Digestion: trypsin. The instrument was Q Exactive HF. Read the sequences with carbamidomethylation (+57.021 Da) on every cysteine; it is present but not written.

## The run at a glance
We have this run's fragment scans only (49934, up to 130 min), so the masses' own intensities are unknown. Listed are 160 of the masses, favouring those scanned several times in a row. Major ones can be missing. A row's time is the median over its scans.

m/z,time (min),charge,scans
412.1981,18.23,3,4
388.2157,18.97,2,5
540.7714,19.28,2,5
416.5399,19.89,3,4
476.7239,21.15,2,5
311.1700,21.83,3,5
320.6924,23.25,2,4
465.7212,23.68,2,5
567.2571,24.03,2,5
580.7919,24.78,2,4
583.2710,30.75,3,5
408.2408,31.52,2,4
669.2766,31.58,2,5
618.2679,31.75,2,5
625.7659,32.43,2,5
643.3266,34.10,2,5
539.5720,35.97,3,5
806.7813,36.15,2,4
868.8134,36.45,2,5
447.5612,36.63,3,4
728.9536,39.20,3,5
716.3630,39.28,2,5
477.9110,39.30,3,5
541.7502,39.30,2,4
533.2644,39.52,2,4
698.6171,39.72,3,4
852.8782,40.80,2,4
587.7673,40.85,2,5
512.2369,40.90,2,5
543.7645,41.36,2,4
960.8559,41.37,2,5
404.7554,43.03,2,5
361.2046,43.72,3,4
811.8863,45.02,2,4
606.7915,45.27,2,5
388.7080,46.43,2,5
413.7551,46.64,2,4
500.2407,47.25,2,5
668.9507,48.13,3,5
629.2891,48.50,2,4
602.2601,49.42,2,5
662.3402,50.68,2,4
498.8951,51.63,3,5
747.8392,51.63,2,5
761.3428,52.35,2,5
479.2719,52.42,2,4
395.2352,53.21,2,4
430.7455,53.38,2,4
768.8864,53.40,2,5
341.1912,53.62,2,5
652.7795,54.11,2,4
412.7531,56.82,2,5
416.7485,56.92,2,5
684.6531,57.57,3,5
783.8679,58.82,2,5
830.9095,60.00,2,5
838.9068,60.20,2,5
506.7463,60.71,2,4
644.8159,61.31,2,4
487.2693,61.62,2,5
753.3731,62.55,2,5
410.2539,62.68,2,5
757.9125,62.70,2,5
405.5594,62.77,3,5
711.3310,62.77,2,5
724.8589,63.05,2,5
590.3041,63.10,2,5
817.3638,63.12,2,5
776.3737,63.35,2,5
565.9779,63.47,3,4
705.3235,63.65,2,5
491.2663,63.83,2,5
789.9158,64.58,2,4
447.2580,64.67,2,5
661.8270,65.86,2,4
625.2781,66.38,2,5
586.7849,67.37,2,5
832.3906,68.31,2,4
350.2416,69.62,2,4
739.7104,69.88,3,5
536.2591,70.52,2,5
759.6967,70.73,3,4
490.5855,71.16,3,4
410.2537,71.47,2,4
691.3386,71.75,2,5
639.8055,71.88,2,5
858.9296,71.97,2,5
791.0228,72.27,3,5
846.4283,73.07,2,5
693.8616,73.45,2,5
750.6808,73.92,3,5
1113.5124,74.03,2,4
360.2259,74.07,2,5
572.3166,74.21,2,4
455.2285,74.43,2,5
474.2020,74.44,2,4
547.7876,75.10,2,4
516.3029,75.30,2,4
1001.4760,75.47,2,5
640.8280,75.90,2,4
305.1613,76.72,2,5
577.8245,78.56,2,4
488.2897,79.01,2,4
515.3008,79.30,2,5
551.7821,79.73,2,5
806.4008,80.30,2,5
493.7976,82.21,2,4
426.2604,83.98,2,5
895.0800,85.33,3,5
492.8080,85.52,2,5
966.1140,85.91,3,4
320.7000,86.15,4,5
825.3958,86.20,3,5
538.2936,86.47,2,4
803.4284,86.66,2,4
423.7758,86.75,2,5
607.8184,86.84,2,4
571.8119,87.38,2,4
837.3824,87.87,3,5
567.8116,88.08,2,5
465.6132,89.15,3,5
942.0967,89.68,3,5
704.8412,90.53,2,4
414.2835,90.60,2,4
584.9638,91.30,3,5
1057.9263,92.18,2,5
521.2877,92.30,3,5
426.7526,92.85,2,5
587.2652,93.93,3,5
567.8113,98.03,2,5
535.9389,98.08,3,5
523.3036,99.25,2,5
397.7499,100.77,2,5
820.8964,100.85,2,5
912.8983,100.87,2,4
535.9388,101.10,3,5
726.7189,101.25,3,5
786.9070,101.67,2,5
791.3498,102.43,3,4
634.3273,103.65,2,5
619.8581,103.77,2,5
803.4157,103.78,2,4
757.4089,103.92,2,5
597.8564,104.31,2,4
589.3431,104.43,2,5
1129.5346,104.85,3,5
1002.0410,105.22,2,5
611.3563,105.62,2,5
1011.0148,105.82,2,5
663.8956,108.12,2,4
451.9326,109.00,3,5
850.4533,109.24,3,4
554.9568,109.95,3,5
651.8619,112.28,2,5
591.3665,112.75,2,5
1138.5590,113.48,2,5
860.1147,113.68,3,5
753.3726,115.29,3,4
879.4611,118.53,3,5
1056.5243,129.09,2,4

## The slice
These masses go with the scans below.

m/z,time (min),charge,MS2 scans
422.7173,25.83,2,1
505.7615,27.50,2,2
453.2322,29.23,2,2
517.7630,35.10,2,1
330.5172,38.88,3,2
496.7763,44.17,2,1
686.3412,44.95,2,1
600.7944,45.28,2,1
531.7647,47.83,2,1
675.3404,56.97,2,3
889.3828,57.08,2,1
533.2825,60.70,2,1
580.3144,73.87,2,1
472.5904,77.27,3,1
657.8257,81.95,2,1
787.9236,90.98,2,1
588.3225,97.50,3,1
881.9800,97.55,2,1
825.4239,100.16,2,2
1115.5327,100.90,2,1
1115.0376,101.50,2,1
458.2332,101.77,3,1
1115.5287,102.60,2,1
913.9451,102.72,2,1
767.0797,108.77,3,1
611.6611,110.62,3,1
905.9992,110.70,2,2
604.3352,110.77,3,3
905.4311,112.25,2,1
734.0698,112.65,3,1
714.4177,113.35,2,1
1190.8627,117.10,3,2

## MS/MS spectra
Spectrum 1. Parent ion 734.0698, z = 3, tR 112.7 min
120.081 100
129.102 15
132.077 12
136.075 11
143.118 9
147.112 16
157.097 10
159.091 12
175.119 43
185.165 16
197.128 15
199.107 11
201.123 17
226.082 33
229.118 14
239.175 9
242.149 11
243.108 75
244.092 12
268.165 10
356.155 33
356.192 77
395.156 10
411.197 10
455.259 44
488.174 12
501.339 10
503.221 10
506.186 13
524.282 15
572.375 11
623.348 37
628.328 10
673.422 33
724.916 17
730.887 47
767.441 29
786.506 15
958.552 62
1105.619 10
Hits:
  NQLVVSVPSGNFGDLTAGLLAK: 0.99
Fragment matches: {"immonium F": 120.081, "b3": 356.192, "b2": 243.108, "y10": 958.552, "y15^2+": 730.887, "b4": 455.259, "b6-H2O": 623.348, "PSGN internal": 356.155, "b2-NH3": 226.082, "y7": 673.422, "y2-NH3": 201.123, "y1": 147.112, "y8": 786.506, "VP internal": 197.128, "y1-H2O": 129.102, "DL internal": 229.118, "QL internal": 242.149, "y6": 572.375, "y5": 501.339, "y11": 1105.619, "PSGNF internal": 503.221}

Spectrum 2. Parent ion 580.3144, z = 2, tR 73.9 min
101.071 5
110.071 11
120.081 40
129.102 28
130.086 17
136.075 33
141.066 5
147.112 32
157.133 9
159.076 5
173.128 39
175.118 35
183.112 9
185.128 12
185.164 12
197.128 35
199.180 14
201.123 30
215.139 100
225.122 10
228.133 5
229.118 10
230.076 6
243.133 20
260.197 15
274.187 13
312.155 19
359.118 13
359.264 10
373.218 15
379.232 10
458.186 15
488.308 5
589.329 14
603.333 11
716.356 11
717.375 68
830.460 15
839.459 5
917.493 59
Hits:
  ELSINDEVIK: 0.99
Fragment matches: {"a2": 215.139, "y6": 717.375, "y8": 917.493, "LS-CO internal": 173.128, "y1": 147.112, "LS internal": 201.123, "y1-H2O": 129.102, "b2": 243.133, "b3-H2O": 312.155, "y1-NH3": 130.086, "NDEV internal": 458.186, "y7": 830.460, "y2": 260.197, "NDE internal": 359.118, "y5": 603.333, "b2-H2O": 225.122, "EV internal": 229.118, "y3": 359.264, "LS-H2O internal": 183.112, "ND internal": 230.076, "y4": 488.308, "IN internal": 228.133}

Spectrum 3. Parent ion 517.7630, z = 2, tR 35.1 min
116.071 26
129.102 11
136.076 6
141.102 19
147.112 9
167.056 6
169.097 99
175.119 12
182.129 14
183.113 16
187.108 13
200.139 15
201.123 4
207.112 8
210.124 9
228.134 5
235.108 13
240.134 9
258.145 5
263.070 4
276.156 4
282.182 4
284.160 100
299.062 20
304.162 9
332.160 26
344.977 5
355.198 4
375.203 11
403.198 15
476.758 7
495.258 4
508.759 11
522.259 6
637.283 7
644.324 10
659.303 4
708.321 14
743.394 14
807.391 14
Hits:
  QVVADM[Oxidation]VEK: 0.99
Fragment matches: {"a2": 200.139, "y6": 708.321, "y7": 807.391, "y7-CH4SO": 743.394, "precursor-H2O^2+": 508.759, "y1-H2O": 129.102, "y6-CH4SO": 644.324, "b2-H2O": 210.124, "y1": 147.112, "y5": 637.283, "y4": 522.259, "y2-H2O": 258.145, "b2": 228.134, "y2": 276.156, "b5-H2O": 495.258}

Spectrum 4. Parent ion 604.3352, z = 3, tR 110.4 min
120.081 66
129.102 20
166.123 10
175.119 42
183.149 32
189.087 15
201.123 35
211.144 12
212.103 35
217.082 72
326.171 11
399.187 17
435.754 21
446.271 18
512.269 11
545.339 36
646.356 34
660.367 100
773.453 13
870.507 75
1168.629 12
Hits:
  SELSIISPNPLDVISAR: 0.99
Fragment matches: {"y6": 660.367, "y8": 870.507, "b2": 217.082, "y1": 175.119, "y5": 545.339, "PN internal": 212.103, "LS internal": 201.123, "PL-CO internal": 183.149, "y8^2+": 435.754, "y4": 446.271, "b4-H2O": 399.187, "a2": 189.087, "y7": 773.453, "PL internal": 211.144, "y11": 1168.629, "b5-H2O": 512.269, "PLD internal": 326.171}

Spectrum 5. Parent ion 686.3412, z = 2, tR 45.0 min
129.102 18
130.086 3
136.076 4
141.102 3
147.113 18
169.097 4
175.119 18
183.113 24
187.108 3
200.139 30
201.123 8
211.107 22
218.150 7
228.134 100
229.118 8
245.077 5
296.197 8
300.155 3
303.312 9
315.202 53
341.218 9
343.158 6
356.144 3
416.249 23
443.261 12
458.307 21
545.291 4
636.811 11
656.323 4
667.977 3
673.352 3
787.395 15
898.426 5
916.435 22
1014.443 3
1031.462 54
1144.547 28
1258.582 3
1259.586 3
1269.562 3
Hits: unassigned

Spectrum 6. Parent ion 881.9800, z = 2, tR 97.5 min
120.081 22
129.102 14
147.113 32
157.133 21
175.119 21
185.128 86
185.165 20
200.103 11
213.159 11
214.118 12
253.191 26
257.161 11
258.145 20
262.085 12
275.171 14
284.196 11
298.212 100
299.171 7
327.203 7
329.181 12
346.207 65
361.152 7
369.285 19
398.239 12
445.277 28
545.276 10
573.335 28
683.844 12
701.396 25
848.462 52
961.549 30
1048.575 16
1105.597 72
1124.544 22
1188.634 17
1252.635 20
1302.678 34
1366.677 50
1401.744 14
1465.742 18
Hits:
  IAIVNM[Oxidation]GSLFQQVAQK: 0.99
Fragment matches: {"b3": 298.212, "b2": 185.128, "y10": 1105.597, "y3": 346.207, "y7": 848.462, "y12": 1366.677, "y12-CH4SO": 1302.678, "y1": 147.113, "y8": 961.549, "y5": 573.335, "y4": 445.277, "y6": 701.396, "immonium F": 120.081, "a2": 157.133, "y11": 1252.635, "y2-NH3": 258.145, "IV-CO internal": 185.165, "y13": 1465.742, "y11-CH4SO": 1188.634, "y9": 1048.575, "y1-H2O": 129.102, "y2": 275.171, "y13-CH4SO": 1401.744, "AIVN internal": 398.239, "NM[Oxidation] internal": 262.085, "VN internal": 214.118, "y12^2+": 683.844, "y3-NH3": 329.181, "y2-H2O": 257.161, "IV internal": 213.159, "AQ internal": 200.103, "AIV internal": 284.196, "QVA internal": 299.171, "VNM[Oxidation] internal": 361.152, "IVN internal": 327.203}

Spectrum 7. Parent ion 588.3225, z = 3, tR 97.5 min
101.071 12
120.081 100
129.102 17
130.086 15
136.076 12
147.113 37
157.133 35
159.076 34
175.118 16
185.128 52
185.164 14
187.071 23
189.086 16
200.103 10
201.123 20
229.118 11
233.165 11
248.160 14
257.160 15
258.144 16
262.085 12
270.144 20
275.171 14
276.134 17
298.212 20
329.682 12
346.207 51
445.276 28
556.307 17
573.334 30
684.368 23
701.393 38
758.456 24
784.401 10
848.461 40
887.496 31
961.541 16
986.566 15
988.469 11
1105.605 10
Same neutral mass as scan 6, at another charge and at about the same time. Recurring here: scan 6's y2, y3, y4, y5, y6, y7, y8 and y10.
Hits:
  IAIVNM[Oxidation]GSLFQQVAQK: 0.99
Fragment matches: {"immonium F": 120.081, "b2": 185.128, "y3": 346.207, "y7": 848.461, "y6": 701.393, "y1": 147.113, "a2": 157.133, "y5": 573.334, "y4": 445.276, "y6-NH3": 684.368, "b3": 298.212, "SL internal": 201.123, "y5-NH3": 556.307, "FQ internal": 276.134, "y1-H2O": 129.102, "y8": 961.541, "y2-NH3": 258.144, "y1-NH3": 130.086, "y2-H2O": 257.160, "y2": 275.171, "immonium Q": 101.071, "NM[Oxidation] internal": 262.085, "b8-H2O": 784.401, "y10": 1105.605, "AQ internal": 200.103}

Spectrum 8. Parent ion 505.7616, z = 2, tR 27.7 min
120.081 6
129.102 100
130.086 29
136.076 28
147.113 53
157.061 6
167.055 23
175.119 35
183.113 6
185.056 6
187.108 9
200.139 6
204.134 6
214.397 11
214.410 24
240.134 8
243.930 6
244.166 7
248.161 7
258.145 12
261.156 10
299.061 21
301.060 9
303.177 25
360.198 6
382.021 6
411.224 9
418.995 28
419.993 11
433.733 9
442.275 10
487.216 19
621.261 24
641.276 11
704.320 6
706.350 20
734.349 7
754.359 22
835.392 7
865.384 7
Hits:
  KQIDDYTK: 0.90
Fragment matches: {"y1-H2O": 129.102, "y1": 147.113, "y1-NH3": 130.086, "immonium Y": 136.076, "y6": 754.359, "y5": 641.276, "y3": 411.224, "b2-NH3": 240.134, "y2": 248.161, "y7-NH3": 865.384}

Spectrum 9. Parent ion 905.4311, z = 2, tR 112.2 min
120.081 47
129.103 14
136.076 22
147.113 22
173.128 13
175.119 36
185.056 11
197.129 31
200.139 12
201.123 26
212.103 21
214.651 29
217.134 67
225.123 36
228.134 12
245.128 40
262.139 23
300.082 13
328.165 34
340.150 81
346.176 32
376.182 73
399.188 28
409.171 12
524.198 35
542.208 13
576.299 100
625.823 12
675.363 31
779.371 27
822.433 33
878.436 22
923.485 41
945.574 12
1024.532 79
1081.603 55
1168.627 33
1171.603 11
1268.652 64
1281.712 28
Hits:
  [Gln->pyro-Glu]-QLDSDPFTTFVTVNDK: 0.99
Fragment matches: {"y5": 576.299, "b3": 340.150, "y9": 1024.532, "y3": 376.182, "PF-CO internal": 217.134, "y11": 1268.652, "immonium F": 120.081, "y8": 923.485, "PF internal": 245.128, "b2": 225.123, "b5-H2O": 524.198, "PFT-H2O internal": 328.165, "y7": 822.433, "PFT internal": 346.176, "y6": 675.363, "a2": 197.129, "VT internal": 201.123, "y2": 262.139, "y1": 147.113, "y1-H2O": 129.103, "VT-CO internal": 173.128, "b5": 542.208, "y11-H2O^2+": 625.823, "b4-H2O": 409.171, "y10": 1171.603}

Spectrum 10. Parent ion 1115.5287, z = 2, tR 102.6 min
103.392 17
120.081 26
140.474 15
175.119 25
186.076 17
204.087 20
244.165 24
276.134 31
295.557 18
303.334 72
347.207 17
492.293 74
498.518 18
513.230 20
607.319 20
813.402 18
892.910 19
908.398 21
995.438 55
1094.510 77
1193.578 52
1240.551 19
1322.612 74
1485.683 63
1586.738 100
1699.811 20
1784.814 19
Hits:
  AATSEALTYEVVSGN[Deamidated]EDGLFR: 0.90
Fragment matches: {"y14": 1586.738, "y10": 1094.510, "y4": 492.293, "y12": 1322.612, "y13": 1485.683, "y9": 995.438, "y11": 1193.578, "immonium F": 120.081, "y1": 175.119, "y8": 908.398, "b6-H2O": 513.230, "y15": 1699.811, "y5": 607.319}

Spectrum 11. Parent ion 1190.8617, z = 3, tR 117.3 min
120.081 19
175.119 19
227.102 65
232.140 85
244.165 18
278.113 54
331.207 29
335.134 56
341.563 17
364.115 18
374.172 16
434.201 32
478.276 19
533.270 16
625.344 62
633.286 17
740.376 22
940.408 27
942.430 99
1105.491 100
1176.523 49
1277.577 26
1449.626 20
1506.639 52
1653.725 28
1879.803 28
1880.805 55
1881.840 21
Hits:
  NYGVVYDALGYTDM[Oxidation]LPEFGGDTAYSDDFFVGR: 0.99
Fragment matches: {"y9": 1105.491, "y8": 942.430, "y2": 232.140, "PE internal": 227.102, "y5": 625.344, "b3": 335.134, "y17 isotope": 1880.805, "b2": 278.113, "y14": 1506.639, "y10": 1176.523, "b4": 434.201, "y3": 331.207, "y15": 1653.725, "y17": 1879.803, "y17^2+": 940.408, "y11": 1277.577, "y6": 740.376, "y13": 1449.626, "y1": 175.119, "immonium F": 120.081, "y4": 478.276, "TDM[Oxidation] internal": 364.115, "PEF internal": 374.172, "b5": 533.270}

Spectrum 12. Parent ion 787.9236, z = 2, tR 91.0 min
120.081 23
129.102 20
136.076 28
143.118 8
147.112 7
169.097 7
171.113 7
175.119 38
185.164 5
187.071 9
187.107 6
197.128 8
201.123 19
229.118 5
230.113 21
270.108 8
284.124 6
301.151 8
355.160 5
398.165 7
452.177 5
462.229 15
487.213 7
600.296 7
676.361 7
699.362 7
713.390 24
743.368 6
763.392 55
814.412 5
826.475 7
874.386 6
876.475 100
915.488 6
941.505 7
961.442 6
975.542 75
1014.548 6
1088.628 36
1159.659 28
Hits:
  GETQALVISTLGTER: 0.99
Fragment matches: {"y8": 876.475, "y9": 975.542, "y7": 763.392, "y1": 175.119, "y10": 1088.628, "y11": 1159.659, "TQ internal": 230.113, "IS internal": 201.123, "y4": 462.229, "b2": 187.071, "TQA internal": 301.151, "LG-CO internal": 143.118, "b3-H2O": 270.108, "y6": 676.361, "b5": 487.213, "b6": 600.296, "LG internal": 171.113, "b4-H2O": 398.165, "b7": 699.362}

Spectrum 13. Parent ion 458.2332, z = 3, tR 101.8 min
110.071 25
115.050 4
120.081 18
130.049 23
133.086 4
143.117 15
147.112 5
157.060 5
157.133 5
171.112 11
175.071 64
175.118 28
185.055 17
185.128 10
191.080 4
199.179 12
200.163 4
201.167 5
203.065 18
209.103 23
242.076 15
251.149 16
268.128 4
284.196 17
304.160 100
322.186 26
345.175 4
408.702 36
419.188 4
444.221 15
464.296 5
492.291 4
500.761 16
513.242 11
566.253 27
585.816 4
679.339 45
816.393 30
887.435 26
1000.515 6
Hits:
  DSGIIAHLFDER: 0.99
Fragment matches: {"y2": 304.160, "a2": 175.071, "y5": 679.339, "y6^2+": 408.702, "y6": 816.393, "y1": 175.118, "y4": 566.253, "IAH internal": 322.186, "y7": 887.435, "immonium H": 110.071, "AH internal": 209.103, "immonium F": 120.081, "b2": 203.065, "b2-H2O": 185.055, "GII internal": 284.196, "y8^2+": 500.761, "HL internal": 251.149, "GI-CO internal": 143.117, "y7^2+": 444.221, "b3-H2O": 242.076, "GI internal": 171.112, "HLFD internal": 513.242, "IA internal": 185.128, "y8": 1000.515, "IA-CO internal": 157.133, "y10^2+": 585.816, "y3": 419.188}

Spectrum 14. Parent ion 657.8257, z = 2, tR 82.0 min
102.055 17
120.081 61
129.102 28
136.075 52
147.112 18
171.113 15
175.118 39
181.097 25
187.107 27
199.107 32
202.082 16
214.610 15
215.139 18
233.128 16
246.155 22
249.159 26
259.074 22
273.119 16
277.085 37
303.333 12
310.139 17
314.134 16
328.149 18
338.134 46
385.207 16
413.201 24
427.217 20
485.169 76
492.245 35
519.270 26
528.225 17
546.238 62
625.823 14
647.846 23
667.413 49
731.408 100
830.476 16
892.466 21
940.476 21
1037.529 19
Hits:
  [Gln->pyro-Glu]-QPEM[Oxidation]VPM[Oxidation]LQVK: 0.90
Fragment matches: {"y6": 731.408, "b4": 485.169, "y6-CH4SO": 667.413, "b3": 338.134, "y1-H2O": 129.102, "a2": 181.097, "y1": 147.112, "immonium E": 102.055, "a3": 310.139, "y7": 830.476, "precursor-CH4SO^2+": 625.823}

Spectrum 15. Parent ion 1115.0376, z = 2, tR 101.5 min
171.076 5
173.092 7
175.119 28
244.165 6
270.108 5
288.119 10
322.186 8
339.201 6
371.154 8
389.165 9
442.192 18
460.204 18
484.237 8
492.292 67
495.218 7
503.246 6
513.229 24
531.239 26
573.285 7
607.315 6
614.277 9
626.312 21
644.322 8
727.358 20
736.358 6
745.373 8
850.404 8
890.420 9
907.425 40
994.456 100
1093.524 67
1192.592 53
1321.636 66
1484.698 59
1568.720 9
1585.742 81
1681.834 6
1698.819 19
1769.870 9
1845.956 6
Compared with scan 10, the neutral mass is about 0.98 Da lighter. Recurring here: scan 10's y1, y4 and y5. Shifted by that mass: scan 10's y8 to 907.425, y9 to 994.456, y10 to 1093.524, y11 to 1192.592, y12 to 1321.636.
Hits:
  AATSEALTYEVVSGNEDGLFR: 0.99
Fragment matches: {"y9": 994.456, "y14": 1585.742, "y10": 1093.524, "y4": 492.292, "y12": 1321.636, "y13": 1484.698, "y11": 1192.592, "y8": 907.425, "y1": 175.119, "b6": 531.239, "b6-H2O": 513.229, "b7-H2O": 626.312, "b8-H2O": 727.358, "y15": 1698.819, "b5-H2O": 442.192, "b5": 460.204, "SEA internal": 288.119, "ATSE internal": 389.165, "b9-H2O": 890.420, "y16": 1769.870, "y14-NH3": 1568.720, "b8": 745.373, "y7": 850.404, "y2": 322.186, "b7": 644.322, "AT internal": 173.092, "y6": 736.358, "a6": 503.246, "y5": 607.315, "SEA-H2O internal": 270.108}

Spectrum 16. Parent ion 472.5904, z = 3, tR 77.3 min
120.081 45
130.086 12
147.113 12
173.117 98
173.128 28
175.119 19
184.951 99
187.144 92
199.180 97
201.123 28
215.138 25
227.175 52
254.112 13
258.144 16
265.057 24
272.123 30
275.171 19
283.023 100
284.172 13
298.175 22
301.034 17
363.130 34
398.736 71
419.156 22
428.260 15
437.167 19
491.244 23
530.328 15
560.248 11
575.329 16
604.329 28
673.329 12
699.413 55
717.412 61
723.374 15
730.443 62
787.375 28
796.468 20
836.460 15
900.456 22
Hits:
  ISTTLLNLM[Oxidation]EHK: 0.90
Fragment matches: {"b2": 201.123, "y6": 787.375, "a2": 173.128, "y7": 900.456, "y7-CH4SO": 836.460, "y6-CH4SO": 723.374, "y2": 284.172, "y1": 147.113, "y5": 673.329, "y1-NH3": 130.086, "y4": 560.248}

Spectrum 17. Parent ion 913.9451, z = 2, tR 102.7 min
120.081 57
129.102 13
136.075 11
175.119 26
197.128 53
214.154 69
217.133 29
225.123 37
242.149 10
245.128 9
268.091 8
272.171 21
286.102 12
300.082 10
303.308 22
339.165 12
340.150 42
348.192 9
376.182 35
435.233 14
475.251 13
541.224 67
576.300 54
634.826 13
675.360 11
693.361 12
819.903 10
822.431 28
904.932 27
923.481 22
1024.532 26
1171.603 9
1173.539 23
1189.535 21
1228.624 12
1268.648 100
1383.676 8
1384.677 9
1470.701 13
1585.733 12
Against scan 9, the neutral mass is about 17.03 Da heavier. Shared peaks include that scan's y3, y5, y6, y7, y8, y9, y10 and y11. Moved by the same mass: that scan's b2 to 242.149.
Hits:
  QLDSDPFTTFVTVNDK: 0.99
Fragment matches: {"y11": 1268.648, "a2": 214.154, "b5-H2O": 541.224, "immonium F": 120.081, "y5": 576.300, "b3-NH3": 340.150, "b2-NH3": 225.123, "y3": 376.182, "PF-CO internal": 217.133, "y7": 822.431, "precursor-H2O^2+": 904.932, "y9": 1024.532, "y8": 923.481, "y13": 1470.701, "y4": 475.251, "y1-H2O": 129.102, "y11^2+": 634.826, "y14": 1585.733, "b3-H2O": 339.165, "PFTTFV internal": 693.361, "y6": 675.360, "b2": 242.149, "PF internal": 245.128, "y10": 1171.603, "y12 isotope": 1384.677, "TFV internal": 348.192, "y12": 1383.676}

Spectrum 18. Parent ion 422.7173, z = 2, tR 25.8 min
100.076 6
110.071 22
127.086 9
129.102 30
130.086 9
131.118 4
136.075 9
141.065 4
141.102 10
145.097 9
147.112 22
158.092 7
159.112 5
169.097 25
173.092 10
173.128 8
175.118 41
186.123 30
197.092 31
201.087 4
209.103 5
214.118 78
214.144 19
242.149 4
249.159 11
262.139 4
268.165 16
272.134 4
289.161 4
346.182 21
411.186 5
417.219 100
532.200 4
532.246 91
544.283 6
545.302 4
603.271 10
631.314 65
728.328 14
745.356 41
Hits:
  VNVDAGNR: 0.99
Fragment matches: {"y4": 417.219, "y5": 532.246, "b2": 214.118, "y6": 631.314, "y7": 745.356, "y1": 175.118, "b2-NH3": 197.092, "a2": 186.123, "y3": 346.182, "y7-NH3": 728.328, "y1-NH3": 158.092, "b4-NH3": 411.186, "y2": 289.161, "y2-NH3": 272.134}

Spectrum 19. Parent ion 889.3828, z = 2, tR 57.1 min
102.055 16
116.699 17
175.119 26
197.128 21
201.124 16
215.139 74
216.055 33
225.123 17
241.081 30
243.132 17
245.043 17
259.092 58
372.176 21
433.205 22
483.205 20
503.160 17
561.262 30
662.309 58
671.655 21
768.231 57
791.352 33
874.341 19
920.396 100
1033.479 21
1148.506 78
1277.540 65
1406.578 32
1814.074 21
Hits:
  ELEEEDLEETGAEER: 0.99
Fragment matches: {"y8": 920.396, "y10": 1148.506, "a2": 215.139, "y11": 1277.540, "EE internal": 259.092, "y6": 662.309, "y7": 791.352, "y12": 1406.578, "EE-H2O internal": 241.081, "y5": 561.262, "y1": 175.119, "y3": 433.205, "y9": 1033.479, "b3": 372.176, "b4-H2O": 483.205, "EEED internal": 503.160, "b2": 243.132, "b2-H2O": 225.123, "a1": 102.055}

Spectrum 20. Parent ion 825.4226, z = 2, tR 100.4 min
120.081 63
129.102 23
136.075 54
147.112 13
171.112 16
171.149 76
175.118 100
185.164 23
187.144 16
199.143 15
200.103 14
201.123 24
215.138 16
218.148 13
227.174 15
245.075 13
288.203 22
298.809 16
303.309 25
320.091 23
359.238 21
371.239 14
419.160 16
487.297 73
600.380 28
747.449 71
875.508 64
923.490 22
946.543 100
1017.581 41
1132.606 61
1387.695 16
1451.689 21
Hits:
  VVDGM[Oxidation]DAAQFIQAIR: 0.99
Fragment matches: {"y1": 175.118, "y8": 946.543, "a2": 171.149, "y4": 487.297, "y6": 747.449, "y7": 875.508, "immonium F": 120.081, "y10": 1132.606, "y9": 1017.581, "y5": 600.380, "DGM[Oxidation] internal": 320.091, "y2": 288.203, "y13": 1451.689, "y3": 359.238, "VDGM[Oxidation] internal": 419.160, "y13-CH4SO": 1387.695, "b2": 199.143, "AQ internal": 200.103}

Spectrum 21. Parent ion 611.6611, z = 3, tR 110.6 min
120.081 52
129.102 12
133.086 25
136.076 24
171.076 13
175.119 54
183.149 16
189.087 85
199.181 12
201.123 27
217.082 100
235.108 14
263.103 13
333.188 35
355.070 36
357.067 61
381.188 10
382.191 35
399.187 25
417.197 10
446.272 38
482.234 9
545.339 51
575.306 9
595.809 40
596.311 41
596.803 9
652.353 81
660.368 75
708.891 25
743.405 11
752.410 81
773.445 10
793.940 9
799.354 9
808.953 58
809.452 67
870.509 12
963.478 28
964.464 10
Hits: unassigned

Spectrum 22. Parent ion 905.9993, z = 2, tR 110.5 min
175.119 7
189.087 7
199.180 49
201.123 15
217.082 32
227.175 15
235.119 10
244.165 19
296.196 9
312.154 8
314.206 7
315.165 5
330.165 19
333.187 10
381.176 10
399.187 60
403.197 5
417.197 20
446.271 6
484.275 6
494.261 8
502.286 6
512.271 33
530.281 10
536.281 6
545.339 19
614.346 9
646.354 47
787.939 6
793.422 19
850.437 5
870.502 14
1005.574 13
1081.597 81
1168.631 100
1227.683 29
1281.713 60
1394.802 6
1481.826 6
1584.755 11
Same neutral mass as scan 4, in a different charge state and at about the same time. Recurring here: scan 4's b2, y1, y4, y5, y8 and y11.
Hits:
  SELSIISPNPLDVISAR: 0.99
Fragment matches: {"y11": 1168.631, "y10": 1081.597, "y12": 1281.713, "b4-H2O": 399.187, "II-CO internal": 199.180, "b5-H2O": 512.271, "b2": 217.082, "b4": 417.197, "b3": 330.165, "y5": 545.339, "II internal": 227.175, "LS internal": 201.123, "y8": 870.502, "b5": 530.281, "y3": 333.187, "LSI-H2O internal": 296.196, "b3-H2O": 312.154, "a2": 189.087, "LSI internal": 314.206, "y1": 175.119, "y4": 446.271, "a5": 502.286, "y13": 1394.802, "y14": 1481.826}

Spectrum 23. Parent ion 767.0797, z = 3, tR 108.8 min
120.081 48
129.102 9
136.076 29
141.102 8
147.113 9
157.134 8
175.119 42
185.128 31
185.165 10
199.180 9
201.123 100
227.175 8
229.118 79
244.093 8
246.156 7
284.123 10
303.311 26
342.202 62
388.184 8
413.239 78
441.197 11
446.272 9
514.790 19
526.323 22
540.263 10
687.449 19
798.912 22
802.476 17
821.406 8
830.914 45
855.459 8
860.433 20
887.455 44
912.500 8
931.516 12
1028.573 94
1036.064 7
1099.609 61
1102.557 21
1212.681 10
Hits:
  DIIAILGM[Oxidation]DELAPEDKLTVAR: 0.99
Fragment matches: {"a2": 201.123, "y9": 1028.573, "b2": 229.118, "b4": 413.239, "b3": 342.202, "y10": 1099.609, "y15^2+": 830.914, "y16^2+": 887.455, "y1": 175.119, "IA internal": 185.128, "y15-CH4SO^2+": 798.912, "b5": 526.323, "y6": 687.449, "y9^2+": 514.790, "y7": 802.476, "y8": 931.516, "y4": 446.272, "II-CO internal": 199.180, "IA-CO internal": 157.134, "y16-CH4SO^2+": 855.459, "II internal": 227.175, "y19^2+": 1036.064, "y2": 246.156}

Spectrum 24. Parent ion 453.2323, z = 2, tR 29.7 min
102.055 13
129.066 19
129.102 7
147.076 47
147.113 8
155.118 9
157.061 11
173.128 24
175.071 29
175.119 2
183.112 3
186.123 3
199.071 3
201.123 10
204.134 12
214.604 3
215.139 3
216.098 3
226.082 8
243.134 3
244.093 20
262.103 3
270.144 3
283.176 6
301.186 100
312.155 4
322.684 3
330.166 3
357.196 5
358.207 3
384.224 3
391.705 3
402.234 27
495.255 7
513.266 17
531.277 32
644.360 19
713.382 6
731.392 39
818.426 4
Hits:
  SSSLETPGK: 0.99
Fragment matches: {"y3": 301.186, "a2": 147.076, "y7": 731.392, "y5": 531.277, "b2": 175.071, "y4": 402.234, "SL-CO internal": 173.128, "b3-H2O": 244.093, "y6": 644.360, "y5-H2O": 513.266, "immonium E": 102.055, "y2": 204.134, "b2-H2O": 157.061, "SL internal": 201.123, "y1": 147.113, "y1-H2O": 129.102, "y7-H2O": 713.382, "y3-H2O": 283.176, "y7-H2O^2+": 357.196, "y8": 818.426, "SLE-H2O internal": 312.155, "y4-H2O": 384.224, "y6^2+": 322.684, "y2-H2O": 186.123, "LE internal": 243.134, "SLE internal": 330.166, "SL-H2O internal": 183.112, "b3": 262.103, "LE-CO internal": 215.139}

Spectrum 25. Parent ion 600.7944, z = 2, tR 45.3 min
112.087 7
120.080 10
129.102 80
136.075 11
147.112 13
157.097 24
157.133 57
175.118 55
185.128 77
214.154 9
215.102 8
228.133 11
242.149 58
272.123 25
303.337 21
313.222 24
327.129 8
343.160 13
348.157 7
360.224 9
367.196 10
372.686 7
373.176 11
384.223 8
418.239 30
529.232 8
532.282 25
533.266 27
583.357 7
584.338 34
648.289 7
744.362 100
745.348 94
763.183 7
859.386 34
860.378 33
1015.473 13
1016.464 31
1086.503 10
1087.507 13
Hits:
  LAGVDPDN[Deamidated]GSVR: 0.95
Fragment matches: {"y7": 745.348, "GV-CO internal": 129.102, "b2": 185.128, "b3": 242.149, "a2": 157.133, "y1": 175.118, "y8": 860.378, "y10": 1016.464, "y4": 418.239, "y5": 533.266, "GVD internal": 272.123, "GV internal": 157.097, "AGVD internal": 343.160, "y11": 1087.507, "AGV internal": 228.133, "y7^2+": 373.176, "a3": 214.154, "VD internal": 215.102, "immonium R-NH3": 112.087, "y6": 648.289}

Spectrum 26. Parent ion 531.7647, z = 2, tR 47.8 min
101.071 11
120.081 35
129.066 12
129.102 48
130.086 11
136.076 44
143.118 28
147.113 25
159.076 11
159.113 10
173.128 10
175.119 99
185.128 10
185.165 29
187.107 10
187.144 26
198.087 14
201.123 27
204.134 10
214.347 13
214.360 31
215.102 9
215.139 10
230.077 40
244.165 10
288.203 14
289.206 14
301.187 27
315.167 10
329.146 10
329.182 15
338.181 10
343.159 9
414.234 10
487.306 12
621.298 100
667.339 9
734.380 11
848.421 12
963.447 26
Hits:
  VN[Deamidated]NLPGEYR: 0.99
Fragment matches: {"y5": 621.298, "y1": 175.119, "immonium Y": 136.076, "y8": 963.447, "y7": 848.421, "y6": 734.380, "b3": 329.146, "a2": 187.107, "y2": 338.181, "b2": 215.102, "N[Deamidated]NL internal": 343.159}

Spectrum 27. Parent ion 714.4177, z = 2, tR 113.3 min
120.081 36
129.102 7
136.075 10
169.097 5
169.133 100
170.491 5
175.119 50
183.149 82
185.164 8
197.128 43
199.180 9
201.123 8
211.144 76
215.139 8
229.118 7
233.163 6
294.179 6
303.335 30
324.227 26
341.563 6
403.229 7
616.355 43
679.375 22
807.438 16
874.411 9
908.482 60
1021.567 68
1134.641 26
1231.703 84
Hits:
  PVPLLTQYLLDR: 0.99
Fragment matches: {"a2": 169.133, "y10": 1231.703, "PL-CO internal": 183.149, "PL internal": 211.144, "y8": 1021.567, "y7": 908.482, "y1": 175.119, "y10^2+": 616.355, "b2": 197.128, "PLL internal": 324.227, "y9": 1134.641, "y5": 679.375, "y6": 807.438, "immonium Y": 136.075, "LT internal": 215.139, "LD-CO internal": 201.123, "LD internal": 229.118, "y3": 403.229, "b3": 294.179}

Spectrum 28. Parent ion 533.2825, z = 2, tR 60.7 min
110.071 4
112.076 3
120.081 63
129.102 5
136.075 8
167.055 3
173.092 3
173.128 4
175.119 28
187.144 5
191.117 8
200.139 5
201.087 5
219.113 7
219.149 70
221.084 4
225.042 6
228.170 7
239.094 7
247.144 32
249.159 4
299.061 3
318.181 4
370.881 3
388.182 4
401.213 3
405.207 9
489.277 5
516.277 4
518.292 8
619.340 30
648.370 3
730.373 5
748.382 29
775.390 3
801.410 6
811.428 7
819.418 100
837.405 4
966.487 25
Hits:
  VFAETLTER: 0.99
Fragment matches: {"y7": 819.418, "a2": 219.149, "immonium F": 120.081, "b2": 247.144, "y5": 619.340, "y6": 748.382, "y1": 175.119, "y8": 966.487, "y3": 405.207, "FA-CO internal": 191.117, "y4": 518.292, "FA internal": 219.113, "y7-H2O": 801.410, "AE internal": 201.087, "y6-H2O": 730.373, "b3": 318.181, "y3-NH3": 388.182, "AE-CO internal": 173.092}

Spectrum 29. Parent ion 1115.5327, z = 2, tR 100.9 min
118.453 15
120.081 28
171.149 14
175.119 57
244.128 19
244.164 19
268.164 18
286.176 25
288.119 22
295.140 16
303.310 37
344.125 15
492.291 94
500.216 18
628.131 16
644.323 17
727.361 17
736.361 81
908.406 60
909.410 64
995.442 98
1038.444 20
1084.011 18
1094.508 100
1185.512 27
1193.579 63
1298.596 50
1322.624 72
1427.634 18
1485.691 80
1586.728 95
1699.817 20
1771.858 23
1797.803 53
Same precursor as scan 10, but 2 min earlier. Shared peaks include scan 10's y4, y8, y9, y10, y11, y13, y14 and y15.
Hits:
  AATSEALTYEVVSGN[Deamidated]EDGLFR: 0.98
Fragment matches: {"y10": 1094.508, "y9": 995.442, "y14": 1586.728, "y4": 492.291, "y6": 736.361, "y13": 1485.691, "y8 isotope": 909.410, "y11": 1193.579, "y8": 908.406, "y1": 175.119, "immonium F": 120.081, "ALT internal": 286.176, "SEA internal": 288.119, "y15": 1699.817, "b3": 244.128, "ALT-H2O internal": 268.164, "b8-H2O": 727.361, "b7": 644.323}

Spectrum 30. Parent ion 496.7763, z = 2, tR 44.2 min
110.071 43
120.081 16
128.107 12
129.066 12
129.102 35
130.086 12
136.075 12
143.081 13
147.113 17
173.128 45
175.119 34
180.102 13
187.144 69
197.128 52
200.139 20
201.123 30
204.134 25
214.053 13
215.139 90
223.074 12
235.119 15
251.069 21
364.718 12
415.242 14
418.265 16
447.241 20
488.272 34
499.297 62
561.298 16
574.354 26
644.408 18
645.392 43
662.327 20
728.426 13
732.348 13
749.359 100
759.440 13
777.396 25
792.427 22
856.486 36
Hits:
  VTM[Oxidation]AGVTIGK: 0.99
Fragment matches: {"a2": 173.128, "y7": 645.392, "y1-H2O": 129.102, "b2": 201.123, "y6": 574.354, "y2": 204.134, "y8": 792.427, "y9^2+": 447.241, "y1": 147.113, "y4": 418.265, "y9-CH4SO^2+": 415.242, "y8-CH4SO": 728.426, "y1-NH3": 130.086}

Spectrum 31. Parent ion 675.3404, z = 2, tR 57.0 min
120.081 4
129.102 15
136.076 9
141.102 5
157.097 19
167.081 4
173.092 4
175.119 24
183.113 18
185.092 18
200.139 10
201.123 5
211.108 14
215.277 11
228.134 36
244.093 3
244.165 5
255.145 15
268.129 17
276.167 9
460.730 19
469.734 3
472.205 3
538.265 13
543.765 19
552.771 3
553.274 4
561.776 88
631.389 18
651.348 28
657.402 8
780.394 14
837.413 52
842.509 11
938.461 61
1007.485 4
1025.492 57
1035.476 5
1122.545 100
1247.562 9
Hits:
  INPSTGEIM[Dioxidation]VTR: 0.90
Fragment matches: {"y10": 1122.545, "y10^2+": 561.776, "y8": 938.461, "y9": 1025.492, "y7": 837.413, "b2": 228.134, "y5": 651.348, "y1": 175.119, "PS-CO internal": 157.097, "y8-H2O^2+": 460.730, "VT-H2O internal": 183.113, "PS internal": 185.092, "y6": 780.394, "b2-NH3": 211.108, "y4": 538.265, "a2": 200.139, "y2": 276.167, "VT internal": 201.123, "y10-H2O^2+ isotope": 553.274, "PS-H2O internal": 167.081, "y9-H2O": 1007.485, "y10-H2O^2+": 552.771, "y8^2+": 469.734, "PSTGE internal": 472.205}

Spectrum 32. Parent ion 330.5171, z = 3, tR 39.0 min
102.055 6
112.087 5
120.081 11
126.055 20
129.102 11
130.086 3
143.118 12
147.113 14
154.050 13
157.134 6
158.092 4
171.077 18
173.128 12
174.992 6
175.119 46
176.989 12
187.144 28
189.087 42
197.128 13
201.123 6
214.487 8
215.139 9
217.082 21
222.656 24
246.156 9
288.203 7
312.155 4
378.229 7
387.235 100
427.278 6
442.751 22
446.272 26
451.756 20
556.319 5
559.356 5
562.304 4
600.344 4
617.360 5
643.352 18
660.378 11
Hits: no reliable match

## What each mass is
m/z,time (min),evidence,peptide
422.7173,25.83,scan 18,VNVDAGNR
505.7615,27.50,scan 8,KQIDDYTK
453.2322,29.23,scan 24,SSSLETPGK
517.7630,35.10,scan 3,QVVADM[Oxidation]VEK
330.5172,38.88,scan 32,unknown
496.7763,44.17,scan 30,VTM[Oxidation]AGVTIGK
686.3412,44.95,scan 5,unknown
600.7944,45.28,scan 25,LAGVDPDN[Deamidated]GSVR
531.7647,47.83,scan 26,VN[Deamidated]NLPGEYR
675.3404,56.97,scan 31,INPSTGEIM[Dioxidation]VTR
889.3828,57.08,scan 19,ELEEEDLEETGAEER
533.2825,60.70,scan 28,VFAETLTER
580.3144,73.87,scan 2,ELSINDEVIK
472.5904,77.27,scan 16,ISTTLLNLM[Oxidation]EHK
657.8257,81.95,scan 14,[Gln->pyro-Glu]-QPEM[Oxidation]VPM[Oxidation]LQVK
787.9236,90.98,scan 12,GETQALVISTLGTER
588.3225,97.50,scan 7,IAIVNM[Oxidation]GSLFQQVAQK
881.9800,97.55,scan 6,IAIVNM[Oxidation]GSLFQQVAQK
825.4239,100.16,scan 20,VVDGM[Oxidation]DAAQFIQAIR
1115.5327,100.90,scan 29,AATSEALTYEVVSGN[Deamidated]EDGLFR
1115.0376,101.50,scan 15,AATSEALTYEVVSGNEDGLFR
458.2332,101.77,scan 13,DSGIIAHLFDER
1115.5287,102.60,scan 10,AATSEALTYEVVSGN[Deamidated]EDGLFR
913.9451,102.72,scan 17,QLDSDPFTTFVTVNDK
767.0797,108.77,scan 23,DIIAILGM[Oxidation]DELAPEDKLTVAR
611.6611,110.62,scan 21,unknown
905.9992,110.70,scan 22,SELSIISPNPLDVISAR
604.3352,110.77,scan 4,SELSIISPNPLDVISAR
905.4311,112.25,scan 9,[Gln->pyro-Glu]-QLDSDPFTTFVTVNDK
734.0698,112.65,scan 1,NQLVVSVPSGNFGDLTAGLLAK
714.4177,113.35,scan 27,PVPLLTQYLLDR
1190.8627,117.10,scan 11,NYGVVYDALGYTDM[Oxidation]LPEFGGDTAYSDDFFVGR